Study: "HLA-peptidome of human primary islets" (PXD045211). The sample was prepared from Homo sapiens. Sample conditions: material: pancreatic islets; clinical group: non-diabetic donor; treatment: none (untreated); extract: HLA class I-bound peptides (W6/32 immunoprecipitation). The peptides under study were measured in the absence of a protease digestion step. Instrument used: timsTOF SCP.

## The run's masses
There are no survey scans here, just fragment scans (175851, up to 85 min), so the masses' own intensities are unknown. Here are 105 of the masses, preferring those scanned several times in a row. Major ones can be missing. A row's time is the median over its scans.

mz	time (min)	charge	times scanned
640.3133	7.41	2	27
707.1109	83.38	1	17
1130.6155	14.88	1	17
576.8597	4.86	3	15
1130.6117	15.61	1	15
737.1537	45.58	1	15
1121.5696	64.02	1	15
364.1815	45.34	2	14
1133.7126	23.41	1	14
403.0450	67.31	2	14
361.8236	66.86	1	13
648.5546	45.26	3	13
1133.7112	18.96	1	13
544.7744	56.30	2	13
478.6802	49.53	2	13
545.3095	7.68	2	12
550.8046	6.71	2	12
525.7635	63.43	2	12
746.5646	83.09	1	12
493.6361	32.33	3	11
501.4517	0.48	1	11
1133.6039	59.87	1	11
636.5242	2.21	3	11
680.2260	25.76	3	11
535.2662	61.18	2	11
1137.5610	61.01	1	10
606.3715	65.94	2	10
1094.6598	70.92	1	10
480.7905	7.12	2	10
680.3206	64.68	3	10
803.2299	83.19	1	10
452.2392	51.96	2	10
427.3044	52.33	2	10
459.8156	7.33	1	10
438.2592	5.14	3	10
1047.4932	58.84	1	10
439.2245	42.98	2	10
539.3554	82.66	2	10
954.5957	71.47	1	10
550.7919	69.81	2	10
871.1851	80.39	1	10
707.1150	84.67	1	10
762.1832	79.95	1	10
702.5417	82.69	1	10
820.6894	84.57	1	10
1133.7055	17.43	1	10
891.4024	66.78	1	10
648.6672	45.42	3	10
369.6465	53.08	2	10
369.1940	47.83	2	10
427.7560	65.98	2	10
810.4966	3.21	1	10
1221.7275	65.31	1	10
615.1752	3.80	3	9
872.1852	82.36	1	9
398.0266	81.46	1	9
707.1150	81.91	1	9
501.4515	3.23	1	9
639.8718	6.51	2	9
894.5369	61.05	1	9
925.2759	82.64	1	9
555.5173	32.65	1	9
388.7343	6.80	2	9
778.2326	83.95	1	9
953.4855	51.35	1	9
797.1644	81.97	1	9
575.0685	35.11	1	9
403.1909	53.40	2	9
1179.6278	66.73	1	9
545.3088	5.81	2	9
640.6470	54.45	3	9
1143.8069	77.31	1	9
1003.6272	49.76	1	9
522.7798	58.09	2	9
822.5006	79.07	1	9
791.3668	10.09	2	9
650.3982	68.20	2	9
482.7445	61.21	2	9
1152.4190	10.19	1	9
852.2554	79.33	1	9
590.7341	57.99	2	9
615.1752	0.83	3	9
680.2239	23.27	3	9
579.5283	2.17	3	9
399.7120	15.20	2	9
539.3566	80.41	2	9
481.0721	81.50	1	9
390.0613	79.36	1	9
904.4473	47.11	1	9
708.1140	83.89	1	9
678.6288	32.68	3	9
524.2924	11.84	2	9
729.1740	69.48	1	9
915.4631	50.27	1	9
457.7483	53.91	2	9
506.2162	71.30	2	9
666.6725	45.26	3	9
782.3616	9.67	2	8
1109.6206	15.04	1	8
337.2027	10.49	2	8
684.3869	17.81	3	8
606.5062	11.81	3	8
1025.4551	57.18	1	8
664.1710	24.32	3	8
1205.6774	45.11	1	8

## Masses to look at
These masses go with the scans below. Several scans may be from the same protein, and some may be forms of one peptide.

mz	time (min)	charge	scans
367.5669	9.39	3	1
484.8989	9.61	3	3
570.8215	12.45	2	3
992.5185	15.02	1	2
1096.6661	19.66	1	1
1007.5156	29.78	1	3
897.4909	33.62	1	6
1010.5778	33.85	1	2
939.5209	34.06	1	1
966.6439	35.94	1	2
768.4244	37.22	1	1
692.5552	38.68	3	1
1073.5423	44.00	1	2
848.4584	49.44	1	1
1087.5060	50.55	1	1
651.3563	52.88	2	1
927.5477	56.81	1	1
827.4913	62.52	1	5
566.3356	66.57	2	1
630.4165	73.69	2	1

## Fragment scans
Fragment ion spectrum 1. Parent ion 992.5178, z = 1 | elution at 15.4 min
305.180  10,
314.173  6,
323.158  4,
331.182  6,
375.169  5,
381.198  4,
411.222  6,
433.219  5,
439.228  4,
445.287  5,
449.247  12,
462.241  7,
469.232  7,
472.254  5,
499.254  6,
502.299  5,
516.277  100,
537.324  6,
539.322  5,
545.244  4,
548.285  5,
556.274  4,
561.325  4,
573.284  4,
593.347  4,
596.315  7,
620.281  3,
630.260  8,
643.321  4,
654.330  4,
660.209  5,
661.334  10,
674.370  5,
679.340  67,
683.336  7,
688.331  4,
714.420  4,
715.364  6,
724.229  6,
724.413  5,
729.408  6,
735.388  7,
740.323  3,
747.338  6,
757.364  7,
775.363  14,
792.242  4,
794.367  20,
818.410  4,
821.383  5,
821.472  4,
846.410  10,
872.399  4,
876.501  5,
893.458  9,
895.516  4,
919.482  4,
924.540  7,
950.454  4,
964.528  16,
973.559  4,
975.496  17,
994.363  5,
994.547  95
Top hit: VVDYPNSAK [firm, 99%]
Fragment assignments: 305.18 -> y3 +SAK | 516.28 -> y5 +PN | 679.34 -> y6 +Y | 794.37 -> y7 +D | 314.17 -> b3 +VVD | 688.33 -> b6 +YPN | 775.36 -> b7 +S | 846.41 -> b8 +A | 499.25 -> y5-NH3 | 661.33 -> y6-H2O | 556.27 -> b5-H2O | 757.36 -> b7-H2O | 818.41 -> a8 | 375.17 -> YPN internal

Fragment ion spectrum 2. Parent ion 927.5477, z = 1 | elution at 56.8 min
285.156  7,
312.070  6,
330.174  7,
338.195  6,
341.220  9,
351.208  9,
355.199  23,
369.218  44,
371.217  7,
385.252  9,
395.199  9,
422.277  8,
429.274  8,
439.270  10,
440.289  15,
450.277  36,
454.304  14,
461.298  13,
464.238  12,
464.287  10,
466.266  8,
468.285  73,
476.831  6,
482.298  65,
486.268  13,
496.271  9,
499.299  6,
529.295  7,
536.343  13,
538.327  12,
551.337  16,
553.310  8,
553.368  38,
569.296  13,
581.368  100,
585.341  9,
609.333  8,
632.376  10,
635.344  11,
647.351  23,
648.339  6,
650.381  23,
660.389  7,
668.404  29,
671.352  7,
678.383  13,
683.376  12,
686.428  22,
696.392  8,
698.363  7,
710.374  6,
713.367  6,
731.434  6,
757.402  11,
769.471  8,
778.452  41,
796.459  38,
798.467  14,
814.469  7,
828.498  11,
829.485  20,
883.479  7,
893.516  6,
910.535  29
Top hit: VPASLISQL [firm, 99%]
Fragment assignments: 660.39 -> y6 | 731.43 -> y7 +A | 355.20 -> b4 | 468.29 -> b5 +L | 581.37 -> b6 +I | 668.40 -> b7 +S | 796.46 -> b8 +Q | 450.28 -> b5-H2O | 778.45 -> b8-H2O | 440.29 -> a5 | 553.37 -> a6 | 910.54 -> p-NH3 | 369.22 -> PASL internal | 385.25 -> ASLI internal | 482.30 -> PASLI internal

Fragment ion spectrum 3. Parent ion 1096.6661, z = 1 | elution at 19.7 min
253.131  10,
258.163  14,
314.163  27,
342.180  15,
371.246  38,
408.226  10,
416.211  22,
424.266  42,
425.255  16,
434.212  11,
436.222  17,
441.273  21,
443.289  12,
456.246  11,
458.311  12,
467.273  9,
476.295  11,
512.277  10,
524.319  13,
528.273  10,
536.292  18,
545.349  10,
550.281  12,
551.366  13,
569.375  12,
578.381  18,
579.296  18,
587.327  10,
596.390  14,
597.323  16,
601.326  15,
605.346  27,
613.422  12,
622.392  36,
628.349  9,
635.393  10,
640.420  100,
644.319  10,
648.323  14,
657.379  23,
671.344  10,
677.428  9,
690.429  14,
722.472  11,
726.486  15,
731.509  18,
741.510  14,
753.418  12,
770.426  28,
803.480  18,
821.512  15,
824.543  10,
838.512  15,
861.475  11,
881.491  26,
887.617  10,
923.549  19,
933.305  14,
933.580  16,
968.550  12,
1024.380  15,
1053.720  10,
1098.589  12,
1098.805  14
Top hit: VVKNKAYFK [firm, 99%]
Fragment assignments: 528.27 -> y4 | 770.43 -> y6 +NK | 441.27 -> b4 | 569.38 -> b5 +K | 640.42 -> b6 +A | 803.48 -> b7 +Y | 753.42 -> y6-NH3 | 881.49 -> y7-NH3 | 424.27 -> b4-NH3 | 551.37 -> b5-H2O | 622.39 -> b6-H2O | 371.25 -> KNK internal

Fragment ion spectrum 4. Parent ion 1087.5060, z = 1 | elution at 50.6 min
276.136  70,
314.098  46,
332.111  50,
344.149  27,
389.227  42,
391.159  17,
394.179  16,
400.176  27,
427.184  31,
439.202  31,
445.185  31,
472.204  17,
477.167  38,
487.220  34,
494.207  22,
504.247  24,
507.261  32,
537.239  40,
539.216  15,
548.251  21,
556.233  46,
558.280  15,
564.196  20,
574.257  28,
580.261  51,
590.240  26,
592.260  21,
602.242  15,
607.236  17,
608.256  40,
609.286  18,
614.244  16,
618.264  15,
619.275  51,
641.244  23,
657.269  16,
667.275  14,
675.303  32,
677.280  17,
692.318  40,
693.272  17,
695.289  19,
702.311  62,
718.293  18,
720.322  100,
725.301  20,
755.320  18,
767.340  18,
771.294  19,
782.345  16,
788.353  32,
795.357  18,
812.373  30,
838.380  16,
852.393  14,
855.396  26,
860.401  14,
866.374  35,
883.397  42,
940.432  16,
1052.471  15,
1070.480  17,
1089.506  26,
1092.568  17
Top hit: FQIDDTYSV [firm, 99%]
Fragment assignments: 812.37 -> y7 | 940.43 -> y8 +Q | 276.14 -> b2 +FQ | 389.23 -> b3 +I | 504.25 -> b4 +D | 619.28 -> b5 +D | 720.32 -> b6 +T | 883.40 -> b7 +Y | 487.22 -> b4-NH3 | 602.24 -> b5-NH3 | 702.31 -> b6-H2O | 866.37 -> b7-NH3 | 855.40 -> a7 | 1070.48 -> p-NH3 | 314.10 -> DDT-H2O internal | 332.11 -> DDT internal | 344.15 -> IDD internal | 472.20 -> QIDD internal

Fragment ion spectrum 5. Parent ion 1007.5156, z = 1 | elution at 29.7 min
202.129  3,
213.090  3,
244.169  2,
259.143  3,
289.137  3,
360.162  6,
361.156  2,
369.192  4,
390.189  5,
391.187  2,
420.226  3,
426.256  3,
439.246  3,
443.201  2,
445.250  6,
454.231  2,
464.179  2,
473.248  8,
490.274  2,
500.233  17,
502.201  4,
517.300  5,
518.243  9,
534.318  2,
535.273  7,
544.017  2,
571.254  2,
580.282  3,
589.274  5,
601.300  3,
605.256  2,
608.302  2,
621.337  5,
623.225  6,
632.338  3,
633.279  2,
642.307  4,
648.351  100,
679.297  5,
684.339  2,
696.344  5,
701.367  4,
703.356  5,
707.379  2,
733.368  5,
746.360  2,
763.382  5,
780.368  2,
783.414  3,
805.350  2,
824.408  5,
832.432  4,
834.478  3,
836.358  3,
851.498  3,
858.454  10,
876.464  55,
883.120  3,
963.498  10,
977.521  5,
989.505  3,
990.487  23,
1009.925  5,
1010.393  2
Top hit: MIDIQTRM [firm, 99%]
Fragment assignments: 535.27 -> y4 | 648.35 -> y5 +I | 763.38 -> y6 +D | 876.46 -> y7 +I | 360.16 -> b3 +MID | 473.25 -> b4 +I | 601.30 -> b5 +Q | 858.45 -> b7 +TR | 518.24 -> y4-NH3 | 746.36 -> y6-NH3 | 684.34 -> b6-H2O | 445.25 -> a4 | 989.51 -> p-H2O | 990.49 -> p-NH3

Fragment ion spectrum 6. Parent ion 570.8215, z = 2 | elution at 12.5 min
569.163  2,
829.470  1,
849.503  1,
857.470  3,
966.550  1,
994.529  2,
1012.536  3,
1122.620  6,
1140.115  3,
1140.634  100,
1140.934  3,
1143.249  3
Top hit: YQARPQLHK [good, 90%]
Fragment assignments: 849.50 -> y7 | 857.47 -> b7 | 994.53 -> b8 +H | 829.47 -> a7 | 1140.63 -> p

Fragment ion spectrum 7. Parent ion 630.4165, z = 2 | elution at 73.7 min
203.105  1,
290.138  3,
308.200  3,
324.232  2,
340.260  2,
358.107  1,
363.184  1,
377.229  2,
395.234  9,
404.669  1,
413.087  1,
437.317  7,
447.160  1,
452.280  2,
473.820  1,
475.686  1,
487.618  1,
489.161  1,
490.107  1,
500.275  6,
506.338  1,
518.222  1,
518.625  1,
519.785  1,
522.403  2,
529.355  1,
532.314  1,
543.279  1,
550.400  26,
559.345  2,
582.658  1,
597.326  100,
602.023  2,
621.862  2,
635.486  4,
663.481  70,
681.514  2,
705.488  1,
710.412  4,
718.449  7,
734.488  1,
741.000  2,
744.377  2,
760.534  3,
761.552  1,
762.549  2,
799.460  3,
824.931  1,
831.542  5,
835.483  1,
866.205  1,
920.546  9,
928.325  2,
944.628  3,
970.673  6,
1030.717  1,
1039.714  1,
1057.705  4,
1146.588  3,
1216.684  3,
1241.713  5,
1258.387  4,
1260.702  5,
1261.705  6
Top hit: LLLPLLPPLSPS [good, 90%]
Fragment assignments: 203.11 -> y2 +PS | 290.14 -> y3 +S | 500.28 -> y5 +PL | 597.33 -> y6 +P | 710.41 -> y7 +L | 920.55 -> y9 +PL | 340.26 -> b3 +LLL | 437.32 -> b4 +P | 550.40 -> b5 +L | 663.48 -> b6 +L | 760.53 -> b7 +P | 970.67 -> b9 +PL | 1057.71 -> b10 +S | 522.40 -> a5 | 635.49 -> a6 | 308.20 -> LPP internal | 324.23 -> LLP internal | 395.23 -> PPLS internal

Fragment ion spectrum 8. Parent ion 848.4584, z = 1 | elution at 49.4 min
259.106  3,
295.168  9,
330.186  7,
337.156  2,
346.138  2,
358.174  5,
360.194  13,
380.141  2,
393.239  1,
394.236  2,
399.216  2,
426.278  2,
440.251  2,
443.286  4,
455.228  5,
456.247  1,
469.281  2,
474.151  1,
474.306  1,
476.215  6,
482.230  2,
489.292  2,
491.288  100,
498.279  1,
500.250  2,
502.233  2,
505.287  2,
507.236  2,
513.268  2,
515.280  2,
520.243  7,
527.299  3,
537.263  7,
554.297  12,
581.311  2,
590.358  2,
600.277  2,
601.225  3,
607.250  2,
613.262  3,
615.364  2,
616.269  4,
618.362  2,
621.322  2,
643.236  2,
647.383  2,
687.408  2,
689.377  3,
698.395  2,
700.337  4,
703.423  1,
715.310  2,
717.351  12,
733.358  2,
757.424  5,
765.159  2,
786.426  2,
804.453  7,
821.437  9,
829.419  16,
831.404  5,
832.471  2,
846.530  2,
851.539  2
Top hit: NSGVPVYL [firm, 99%]
Fragment assignments: 295.17 -> y2 +YL | 394.24 -> y3 +V | 491.29 -> y4 +P | 590.36 -> y5 +V | 647.38 -> y6 +G | 259.11 -> b3 +NSG | 358.17 -> b4 +V | 455.23 -> b5 +P | 554.30 -> b6 +V | 537.26 -> b6-NH3 | 700.34 -> b7-NH3 | 360.19 -> PVY internal

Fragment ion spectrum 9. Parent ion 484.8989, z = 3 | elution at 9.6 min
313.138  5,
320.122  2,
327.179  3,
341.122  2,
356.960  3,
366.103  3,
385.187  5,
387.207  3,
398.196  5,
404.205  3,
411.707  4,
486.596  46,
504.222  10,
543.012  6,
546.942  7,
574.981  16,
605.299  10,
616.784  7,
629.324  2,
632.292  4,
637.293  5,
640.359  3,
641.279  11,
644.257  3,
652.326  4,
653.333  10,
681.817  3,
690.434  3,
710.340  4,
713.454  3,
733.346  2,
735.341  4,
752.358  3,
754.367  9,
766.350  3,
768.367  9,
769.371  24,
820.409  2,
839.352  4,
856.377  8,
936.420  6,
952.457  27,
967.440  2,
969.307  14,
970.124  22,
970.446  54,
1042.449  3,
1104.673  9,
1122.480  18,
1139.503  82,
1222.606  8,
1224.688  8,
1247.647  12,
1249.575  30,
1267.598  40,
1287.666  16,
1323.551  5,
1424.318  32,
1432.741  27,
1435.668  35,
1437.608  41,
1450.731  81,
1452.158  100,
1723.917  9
Top hit: GQKPWSQHYHQG [firm, 99%]
Fragment assignments: 504.22 -> y4 | 641.28 -> y5 +H | 856.38 -> y7 +SQ | 1042.45 -> y8 +W | 1139.50 -> y9 +P | 1267.60 -> y10 +K | 1249.58 -> b10 | 839.35 -> y7-NH3 | 1122.48 -> y9-NH3 | 398.20 -> b7-NH3++ | 616.78 -> b10-NH3++

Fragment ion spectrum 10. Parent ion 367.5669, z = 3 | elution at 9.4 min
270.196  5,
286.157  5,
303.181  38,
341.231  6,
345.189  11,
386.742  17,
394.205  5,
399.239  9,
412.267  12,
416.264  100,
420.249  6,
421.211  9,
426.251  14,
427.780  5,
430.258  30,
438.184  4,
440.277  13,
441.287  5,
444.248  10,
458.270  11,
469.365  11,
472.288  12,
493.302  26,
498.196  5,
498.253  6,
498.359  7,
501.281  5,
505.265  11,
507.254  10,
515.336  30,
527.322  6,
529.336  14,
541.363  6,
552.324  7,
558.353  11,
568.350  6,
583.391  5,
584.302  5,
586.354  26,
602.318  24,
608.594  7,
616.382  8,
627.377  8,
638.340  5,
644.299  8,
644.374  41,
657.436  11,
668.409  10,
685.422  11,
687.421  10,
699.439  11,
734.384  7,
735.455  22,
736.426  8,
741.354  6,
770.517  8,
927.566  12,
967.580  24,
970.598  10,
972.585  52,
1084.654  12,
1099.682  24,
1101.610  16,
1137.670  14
Top hit: KISKEVLAGR [firm, 99%]
Fragment assignments: 303.18 -> y3 +AGR | 416.26 -> y4 +L | 515.34 -> y5 +V | 644.37 -> y6 +E | 386.74 -> y7++ +K | 430.26 -> y8++ +S | 972.59 -> y9 +I | 586.35 -> b5 | 685.42 -> b6 +V | 286.16 -> y3-NH3 | 399.24 -> y4-NH3 | 440.28 -> b4-NH3 | 568.35 -> b5-H2O | 668.41 -> b6-NH3 | 657.44 -> a6 | 444.25 -> SKEV internal | 458.27 -> ISKE internal | 441.29 -> b4-NH3 M+1

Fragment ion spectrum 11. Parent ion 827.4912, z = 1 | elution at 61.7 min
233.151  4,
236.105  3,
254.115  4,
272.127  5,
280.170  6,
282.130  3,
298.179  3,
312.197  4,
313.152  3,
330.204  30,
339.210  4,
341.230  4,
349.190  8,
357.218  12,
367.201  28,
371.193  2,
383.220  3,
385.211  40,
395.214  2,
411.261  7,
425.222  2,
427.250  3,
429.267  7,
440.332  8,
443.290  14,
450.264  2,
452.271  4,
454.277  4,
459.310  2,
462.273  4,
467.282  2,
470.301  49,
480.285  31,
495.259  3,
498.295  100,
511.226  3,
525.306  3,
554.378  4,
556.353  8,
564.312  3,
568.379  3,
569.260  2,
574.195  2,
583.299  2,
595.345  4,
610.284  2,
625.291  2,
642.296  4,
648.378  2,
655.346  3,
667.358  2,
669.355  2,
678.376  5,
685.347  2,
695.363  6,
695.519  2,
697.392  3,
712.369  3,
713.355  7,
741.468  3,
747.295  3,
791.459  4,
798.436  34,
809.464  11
Top hit: SPSLLPTL [firm, 98%]
Fragment assignments: 233.15 -> y2 +TL | 330.20 -> y3 +P | 443.29 -> y4 +L | 272.13 -> b3 +SPS | 385.21 -> b4 +L | 498.30 -> b5 +L | 595.35 -> b6 +P | 312.20 -> y3-H2O | 367.20 -> b4-H2O | 480.29 -> b5-H2O | 357.22 -> a4 | 470.30 -> a5 | 280.17 -> PSL-H2O internal | 298.18 -> PSL internal | 411.26 -> PSLL internal

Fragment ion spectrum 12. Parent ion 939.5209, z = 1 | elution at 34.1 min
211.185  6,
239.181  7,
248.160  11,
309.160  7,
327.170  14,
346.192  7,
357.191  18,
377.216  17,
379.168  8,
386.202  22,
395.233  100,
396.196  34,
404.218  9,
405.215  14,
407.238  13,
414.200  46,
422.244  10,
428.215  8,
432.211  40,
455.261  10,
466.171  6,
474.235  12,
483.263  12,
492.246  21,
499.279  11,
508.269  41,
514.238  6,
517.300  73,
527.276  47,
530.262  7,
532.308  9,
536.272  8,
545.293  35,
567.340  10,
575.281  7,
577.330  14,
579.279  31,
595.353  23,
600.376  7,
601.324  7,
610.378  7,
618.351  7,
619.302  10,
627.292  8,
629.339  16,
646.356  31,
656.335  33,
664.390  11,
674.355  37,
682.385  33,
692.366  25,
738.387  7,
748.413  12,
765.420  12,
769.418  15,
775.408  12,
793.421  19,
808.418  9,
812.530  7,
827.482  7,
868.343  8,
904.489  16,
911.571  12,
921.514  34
Top hit: GLSSSIFTK [firm, 99%]
Fragment assignments: 248.16 -> y2 +TK | 395.23 -> y3 +F | 595.35 -> y5 +SI | 682.39 -> y6 +S | 769.42 -> y7 +S | 432.21 -> b5 | 545.29 -> b6 +I | 692.37 -> b7 +F | 793.42 -> b8 +T | 377.22 -> y3-H2O | 577.33 -> y5-H2O | 327.17 -> b4-H2O | 414.20 -> b5-H2O | 527.28 -> b6-H2O | 674.36 -> b7-H2O | 775.41 -> b8-H2O | 404.22 -> a5 | 517.30 -> a6 | 765.42 -> a8 | 921.51 -> p-H2O

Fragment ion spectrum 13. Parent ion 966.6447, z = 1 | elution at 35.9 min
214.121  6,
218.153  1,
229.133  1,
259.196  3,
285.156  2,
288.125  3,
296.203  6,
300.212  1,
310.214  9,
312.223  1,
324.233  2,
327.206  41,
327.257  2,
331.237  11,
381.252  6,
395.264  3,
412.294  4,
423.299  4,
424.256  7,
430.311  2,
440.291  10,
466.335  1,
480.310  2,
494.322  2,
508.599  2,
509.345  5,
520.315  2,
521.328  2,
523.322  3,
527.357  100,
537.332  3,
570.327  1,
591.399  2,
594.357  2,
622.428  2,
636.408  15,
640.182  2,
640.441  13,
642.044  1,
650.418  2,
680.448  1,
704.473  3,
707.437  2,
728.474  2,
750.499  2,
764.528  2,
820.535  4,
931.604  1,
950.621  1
Top hit: VNIIPVIAK [firm, 99%]
Fragment assignments: 218.15 -> y2 +AK | 331.24 -> y3 +I | 430.31 -> y4 +V | 527.36 -> y5 +P | 640.44 -> y6 +I | 214.12 -> b2 +VN | 327.21 -> b3 +I | 440.29 -> b4 +I | 537.33 -> b5 +P | 636.41 -> b6 +V | 820.54 -> b8 +IA | 412.29 -> y4-H2O | 520.32 -> b5-NH3 | 509.35 -> a5 | 310.21 -> IPV internal | 324.23 -> IIP internal | 381.25 -> PVIA internal | 423.30 -> IIPV internal

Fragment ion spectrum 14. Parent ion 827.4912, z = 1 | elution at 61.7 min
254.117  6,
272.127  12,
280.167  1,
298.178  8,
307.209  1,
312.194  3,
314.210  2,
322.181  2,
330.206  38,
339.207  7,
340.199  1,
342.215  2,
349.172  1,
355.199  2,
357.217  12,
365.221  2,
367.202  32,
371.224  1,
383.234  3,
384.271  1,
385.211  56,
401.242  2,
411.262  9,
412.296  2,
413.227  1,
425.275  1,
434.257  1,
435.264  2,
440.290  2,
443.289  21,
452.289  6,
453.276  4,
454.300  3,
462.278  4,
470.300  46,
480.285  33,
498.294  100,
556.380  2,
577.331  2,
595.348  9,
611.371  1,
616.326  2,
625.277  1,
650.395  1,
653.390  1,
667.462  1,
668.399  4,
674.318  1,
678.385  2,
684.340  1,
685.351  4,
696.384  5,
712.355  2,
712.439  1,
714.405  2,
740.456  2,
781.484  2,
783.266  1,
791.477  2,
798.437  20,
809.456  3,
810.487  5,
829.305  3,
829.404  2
Same precursor as scan 11 and at about the same time. Recurring here: scan 11's b3, b4, b5, b6, y3 and y4.
Top hit: SPSLLPTL [firm, 99%]
Fragment assignments: 330.21 -> y3 +PTL | 443.29 -> y4 +L | 556.38 -> y5 +L | 740.46 -> y7 +PS | 272.13 -> b3 +SPS | 385.21 -> b4 +L | 498.29 -> b5 +L | 595.35 -> b6 +P | 696.38 -> b7 +T | 312.19 -> y3-H2O | 425.28 -> y4-H2O | 367.20 -> b4-H2O | 480.29 -> b5-H2O | 577.33 -> b6-H2O | 678.39 -> b7-H2O | 357.22 -> a4 | 470.30 -> a5 | 668.40 -> a7 | 810.49 -> p-NH3 | 280.17 -> PSL-H2O internal | 298.18 -> PSL internal | 314.21 -> SLL internal | 411.26 -> PSLL internal

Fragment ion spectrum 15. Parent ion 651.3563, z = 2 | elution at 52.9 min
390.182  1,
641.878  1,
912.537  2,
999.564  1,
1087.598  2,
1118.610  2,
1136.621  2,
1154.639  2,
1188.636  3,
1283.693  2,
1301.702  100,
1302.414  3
Top hit: ITWERIISHF [good, 90%]
Fragment assignments: 390.18 -> y3 +SHF | 1087.60 -> y8 | 1188.64 -> y9 +T | 912.54 -> b7 | 999.56 -> b8 +S | 1136.62 -> b9 +H | 1118.61 -> b9-H2O | 1301.70 -> p

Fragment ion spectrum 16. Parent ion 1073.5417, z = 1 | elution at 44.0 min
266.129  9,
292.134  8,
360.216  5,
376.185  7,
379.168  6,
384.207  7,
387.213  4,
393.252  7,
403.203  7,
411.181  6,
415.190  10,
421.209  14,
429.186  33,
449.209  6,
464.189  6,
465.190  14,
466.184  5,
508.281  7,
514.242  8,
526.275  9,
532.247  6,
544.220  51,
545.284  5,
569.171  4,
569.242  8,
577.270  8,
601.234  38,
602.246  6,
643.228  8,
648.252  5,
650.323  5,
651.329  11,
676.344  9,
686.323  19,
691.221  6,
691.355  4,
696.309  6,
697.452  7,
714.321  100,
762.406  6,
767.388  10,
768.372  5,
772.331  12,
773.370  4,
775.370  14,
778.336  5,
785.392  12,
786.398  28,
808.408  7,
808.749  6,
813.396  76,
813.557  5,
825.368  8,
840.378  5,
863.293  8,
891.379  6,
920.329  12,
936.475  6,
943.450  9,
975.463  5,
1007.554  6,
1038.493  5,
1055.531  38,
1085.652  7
Top hit: HQYDGLVEL [firm, 99%]
Fragment assignments: 360.22 -> y3 +VEL | 808.41 -> y7 | 936.48 -> y8 +Q | 266.13 -> b2 +HQ | 429.19 -> b3 +Y | 544.22 -> b4 +D | 601.23 -> b5 +G | 714.32 -> b6 +L | 813.40 -> b7 +V | 696.31 -> b6-H2O | 686.32 -> a6 | 785.39 -> a7 | 1055.53 -> p-H2O | 292.13 -> QY internal | 449.21 -> YDGL internal | 602.25 -> b5 M+1

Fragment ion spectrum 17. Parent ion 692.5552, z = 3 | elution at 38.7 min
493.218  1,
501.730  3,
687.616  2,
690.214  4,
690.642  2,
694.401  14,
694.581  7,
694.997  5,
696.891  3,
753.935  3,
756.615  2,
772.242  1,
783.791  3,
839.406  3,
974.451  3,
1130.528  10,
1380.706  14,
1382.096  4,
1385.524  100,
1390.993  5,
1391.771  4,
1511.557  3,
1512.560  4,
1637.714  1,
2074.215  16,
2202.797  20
Top hit: none found

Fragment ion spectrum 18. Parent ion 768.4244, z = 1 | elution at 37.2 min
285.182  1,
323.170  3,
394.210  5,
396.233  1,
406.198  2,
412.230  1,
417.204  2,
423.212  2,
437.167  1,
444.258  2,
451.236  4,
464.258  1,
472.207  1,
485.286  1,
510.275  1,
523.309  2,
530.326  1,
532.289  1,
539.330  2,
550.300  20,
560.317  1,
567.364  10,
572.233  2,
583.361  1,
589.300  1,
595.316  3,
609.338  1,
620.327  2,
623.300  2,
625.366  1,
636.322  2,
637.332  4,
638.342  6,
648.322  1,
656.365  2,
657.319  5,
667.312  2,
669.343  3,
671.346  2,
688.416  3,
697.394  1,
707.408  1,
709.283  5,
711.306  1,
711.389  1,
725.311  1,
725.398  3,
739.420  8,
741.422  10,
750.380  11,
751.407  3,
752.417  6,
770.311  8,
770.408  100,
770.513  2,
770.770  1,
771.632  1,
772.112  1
Top hit: GPPAAGVSL [good, 90%]
Fragment assignments: 711.39 -> y8 | 323.17 -> b4 | 394.21 -> b5 +A | 451.24 -> b6 +G | 550.30 -> b7 +V | 637.33 -> b8 +S | 532.29 -> b7-H2O | 609.34 -> a8 | 751.41 -> p-NH3

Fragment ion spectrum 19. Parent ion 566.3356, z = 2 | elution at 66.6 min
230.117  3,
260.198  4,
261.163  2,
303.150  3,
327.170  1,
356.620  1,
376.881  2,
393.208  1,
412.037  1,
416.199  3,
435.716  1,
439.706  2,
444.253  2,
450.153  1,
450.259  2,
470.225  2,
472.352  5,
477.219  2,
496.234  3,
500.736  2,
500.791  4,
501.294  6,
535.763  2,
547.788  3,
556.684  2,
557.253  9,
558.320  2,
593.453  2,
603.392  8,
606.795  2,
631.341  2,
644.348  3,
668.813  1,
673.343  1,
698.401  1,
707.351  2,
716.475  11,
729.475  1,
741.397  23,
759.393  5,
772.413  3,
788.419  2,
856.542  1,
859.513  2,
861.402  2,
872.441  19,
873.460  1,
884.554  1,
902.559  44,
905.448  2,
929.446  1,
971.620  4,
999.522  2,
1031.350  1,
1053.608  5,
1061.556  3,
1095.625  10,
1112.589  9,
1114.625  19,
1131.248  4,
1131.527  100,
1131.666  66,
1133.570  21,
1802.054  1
Top hit: TQWLMVLKI [firm, 99%]
Fragment assignments: 260.20 -> y2 +KI | 472.35 -> y4 +VL | 603.39 -> y5 +M | 716.48 -> y6 +L | 902.56 -> y7 +W | 230.12 -> b2 +TQ | 416.20 -> b3 +W | 759.39 -> b6 +LMV | 500.79 -> b8++ +LK | 741.40 -> b6-H2O | 1131.67 -> p

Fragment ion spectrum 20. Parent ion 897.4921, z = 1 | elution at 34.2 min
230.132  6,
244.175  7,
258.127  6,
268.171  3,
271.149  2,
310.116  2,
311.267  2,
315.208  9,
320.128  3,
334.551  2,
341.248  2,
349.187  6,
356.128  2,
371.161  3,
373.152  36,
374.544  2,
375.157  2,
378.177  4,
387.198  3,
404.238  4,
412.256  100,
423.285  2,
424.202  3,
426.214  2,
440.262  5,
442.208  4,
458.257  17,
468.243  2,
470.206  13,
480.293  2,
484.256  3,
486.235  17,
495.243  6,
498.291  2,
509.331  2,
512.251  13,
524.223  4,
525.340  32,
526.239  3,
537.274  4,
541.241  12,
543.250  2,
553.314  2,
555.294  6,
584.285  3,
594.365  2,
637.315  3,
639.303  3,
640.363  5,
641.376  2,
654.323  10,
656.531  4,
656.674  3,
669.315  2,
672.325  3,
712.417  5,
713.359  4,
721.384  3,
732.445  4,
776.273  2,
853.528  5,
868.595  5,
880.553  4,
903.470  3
Top hit: WADIPAPK [firm, 99%]
Fragment assignments: 315.21 -> y3 +APK | 412.26 -> y4 +P | 525.34 -> y5 +I | 640.36 -> y6 +D | 258.13 -> b2 +WA | 373.15 -> b3 +D | 486.24 -> b4 +I | 654.32 -> b6 +PA | 230.13 -> a2 | 641.38 -> y6 M+1

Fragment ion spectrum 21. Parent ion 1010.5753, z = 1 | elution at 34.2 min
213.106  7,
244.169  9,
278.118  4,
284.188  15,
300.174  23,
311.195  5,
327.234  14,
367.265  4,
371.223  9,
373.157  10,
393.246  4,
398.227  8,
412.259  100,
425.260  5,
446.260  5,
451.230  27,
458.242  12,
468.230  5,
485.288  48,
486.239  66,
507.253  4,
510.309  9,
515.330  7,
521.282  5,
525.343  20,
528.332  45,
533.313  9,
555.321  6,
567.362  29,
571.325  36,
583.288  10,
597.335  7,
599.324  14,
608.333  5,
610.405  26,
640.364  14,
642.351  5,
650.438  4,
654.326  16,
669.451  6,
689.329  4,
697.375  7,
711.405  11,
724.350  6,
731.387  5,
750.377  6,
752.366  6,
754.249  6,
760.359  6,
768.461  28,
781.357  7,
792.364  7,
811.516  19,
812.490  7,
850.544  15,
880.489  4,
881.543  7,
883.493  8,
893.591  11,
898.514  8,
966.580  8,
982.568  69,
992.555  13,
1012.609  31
Against scan 20, this peptide measures about 113.08 Da heavier. Shared peaks include scan 20's y4, y5 and y6. Moved by the same mass: that scan's b3 to 486.24 (b4 here), b4 to 599.32 (b5 here).
Top hit: IWADIPAPK [firm, 99%]
Fragment assignments: 244.17 -> y2 +PK | 412.26 -> y4 +PA | 525.34 -> y5 +I | 640.36 -> y6 +D | 711.41 -> y7 +A | 300.17 -> b2 +IW | 486.24 -> b4 +AD | 599.32 -> b5 +I | 468.23 -> b4-H2O | 458.24 -> a4 | 571.33 -> a5 | 992.56 -> p-H2O | 373.16 -> WAD internal

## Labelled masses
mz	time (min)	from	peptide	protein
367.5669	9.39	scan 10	KISKEVLAGR	HNRNPU
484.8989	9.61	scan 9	GQKPWSQHYHQG	HNRNPU
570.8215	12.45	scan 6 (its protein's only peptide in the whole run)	YQARPQLHK	TRIM25 (rests on one peptide)
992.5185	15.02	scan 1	VVDYPNSAK	BUD23
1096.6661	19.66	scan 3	VVKNKAYFK	RPL5
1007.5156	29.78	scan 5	MIDIQTRM	BUD23
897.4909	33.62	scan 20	WADIPAPK	ALDH7A1
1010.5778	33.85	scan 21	IWADIPAPK	ALDH7A1
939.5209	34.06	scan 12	GLSSSIFTK	ALDH7A1
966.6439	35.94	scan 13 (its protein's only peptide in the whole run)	VNIIPVIAK	SEPTIN3 (or a close relative) (rests on one peptide)
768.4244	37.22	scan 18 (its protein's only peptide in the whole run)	GPPAAGVSL	RBSN (rests on one peptide)
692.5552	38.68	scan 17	unassigned	-
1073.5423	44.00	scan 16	HQYDGLVEL	ATP2A2
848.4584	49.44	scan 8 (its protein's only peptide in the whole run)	NSGVPVYL	DGCR8 (rests on one peptide)
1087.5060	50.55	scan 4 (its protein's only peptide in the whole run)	FQIDDTYSV	GTPBP1 (rests on one peptide)
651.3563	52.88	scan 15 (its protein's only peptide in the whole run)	ITWERIISHF	PTDSS1 (rests on one peptide)
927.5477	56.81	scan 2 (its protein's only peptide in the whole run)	VPASLISQL	NR2F6 (rests on one peptide)
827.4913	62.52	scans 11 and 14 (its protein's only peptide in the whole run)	SPSLLPTL	USP30 (rests on one peptide)
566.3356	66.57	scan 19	TQWLMVLKI	ATP2A2 (or a close relative)
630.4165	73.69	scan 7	LLLPLLPPLSPS	IGFBPL1

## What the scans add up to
- Scans 1 and 5: 2 peptides of 18S rRNA (guanine-N(7))-methyltransferase (BUD23, O43709). These scans cover residues 32-39 and 188-196 of its 281 residues.
- Scans 9 and 10: 2 peptides of Heterogeneous nuclear ribonucleoprotein U (HNRNPU, Q00839). These scans cover residues 433-442 and 812-823 of its 825 residues.
- Scans 12, 20 and 21: 3 peptides of Alpha-aminoadipic semialdehyde dehydrogenase (ALDH7A1, P49419). These scans cover residues 101-109 and 454-462 of its 539 residues.
- Scans 16 and 19: 2 peptides of Sarcoplasmic/endoplasmic reticulum calcium ATPase 2 (ATP2A2, P16615). These scans cover residues 405-413 and 964-972 of its 1042 residues. 1 of the peptides could also come from a close relative.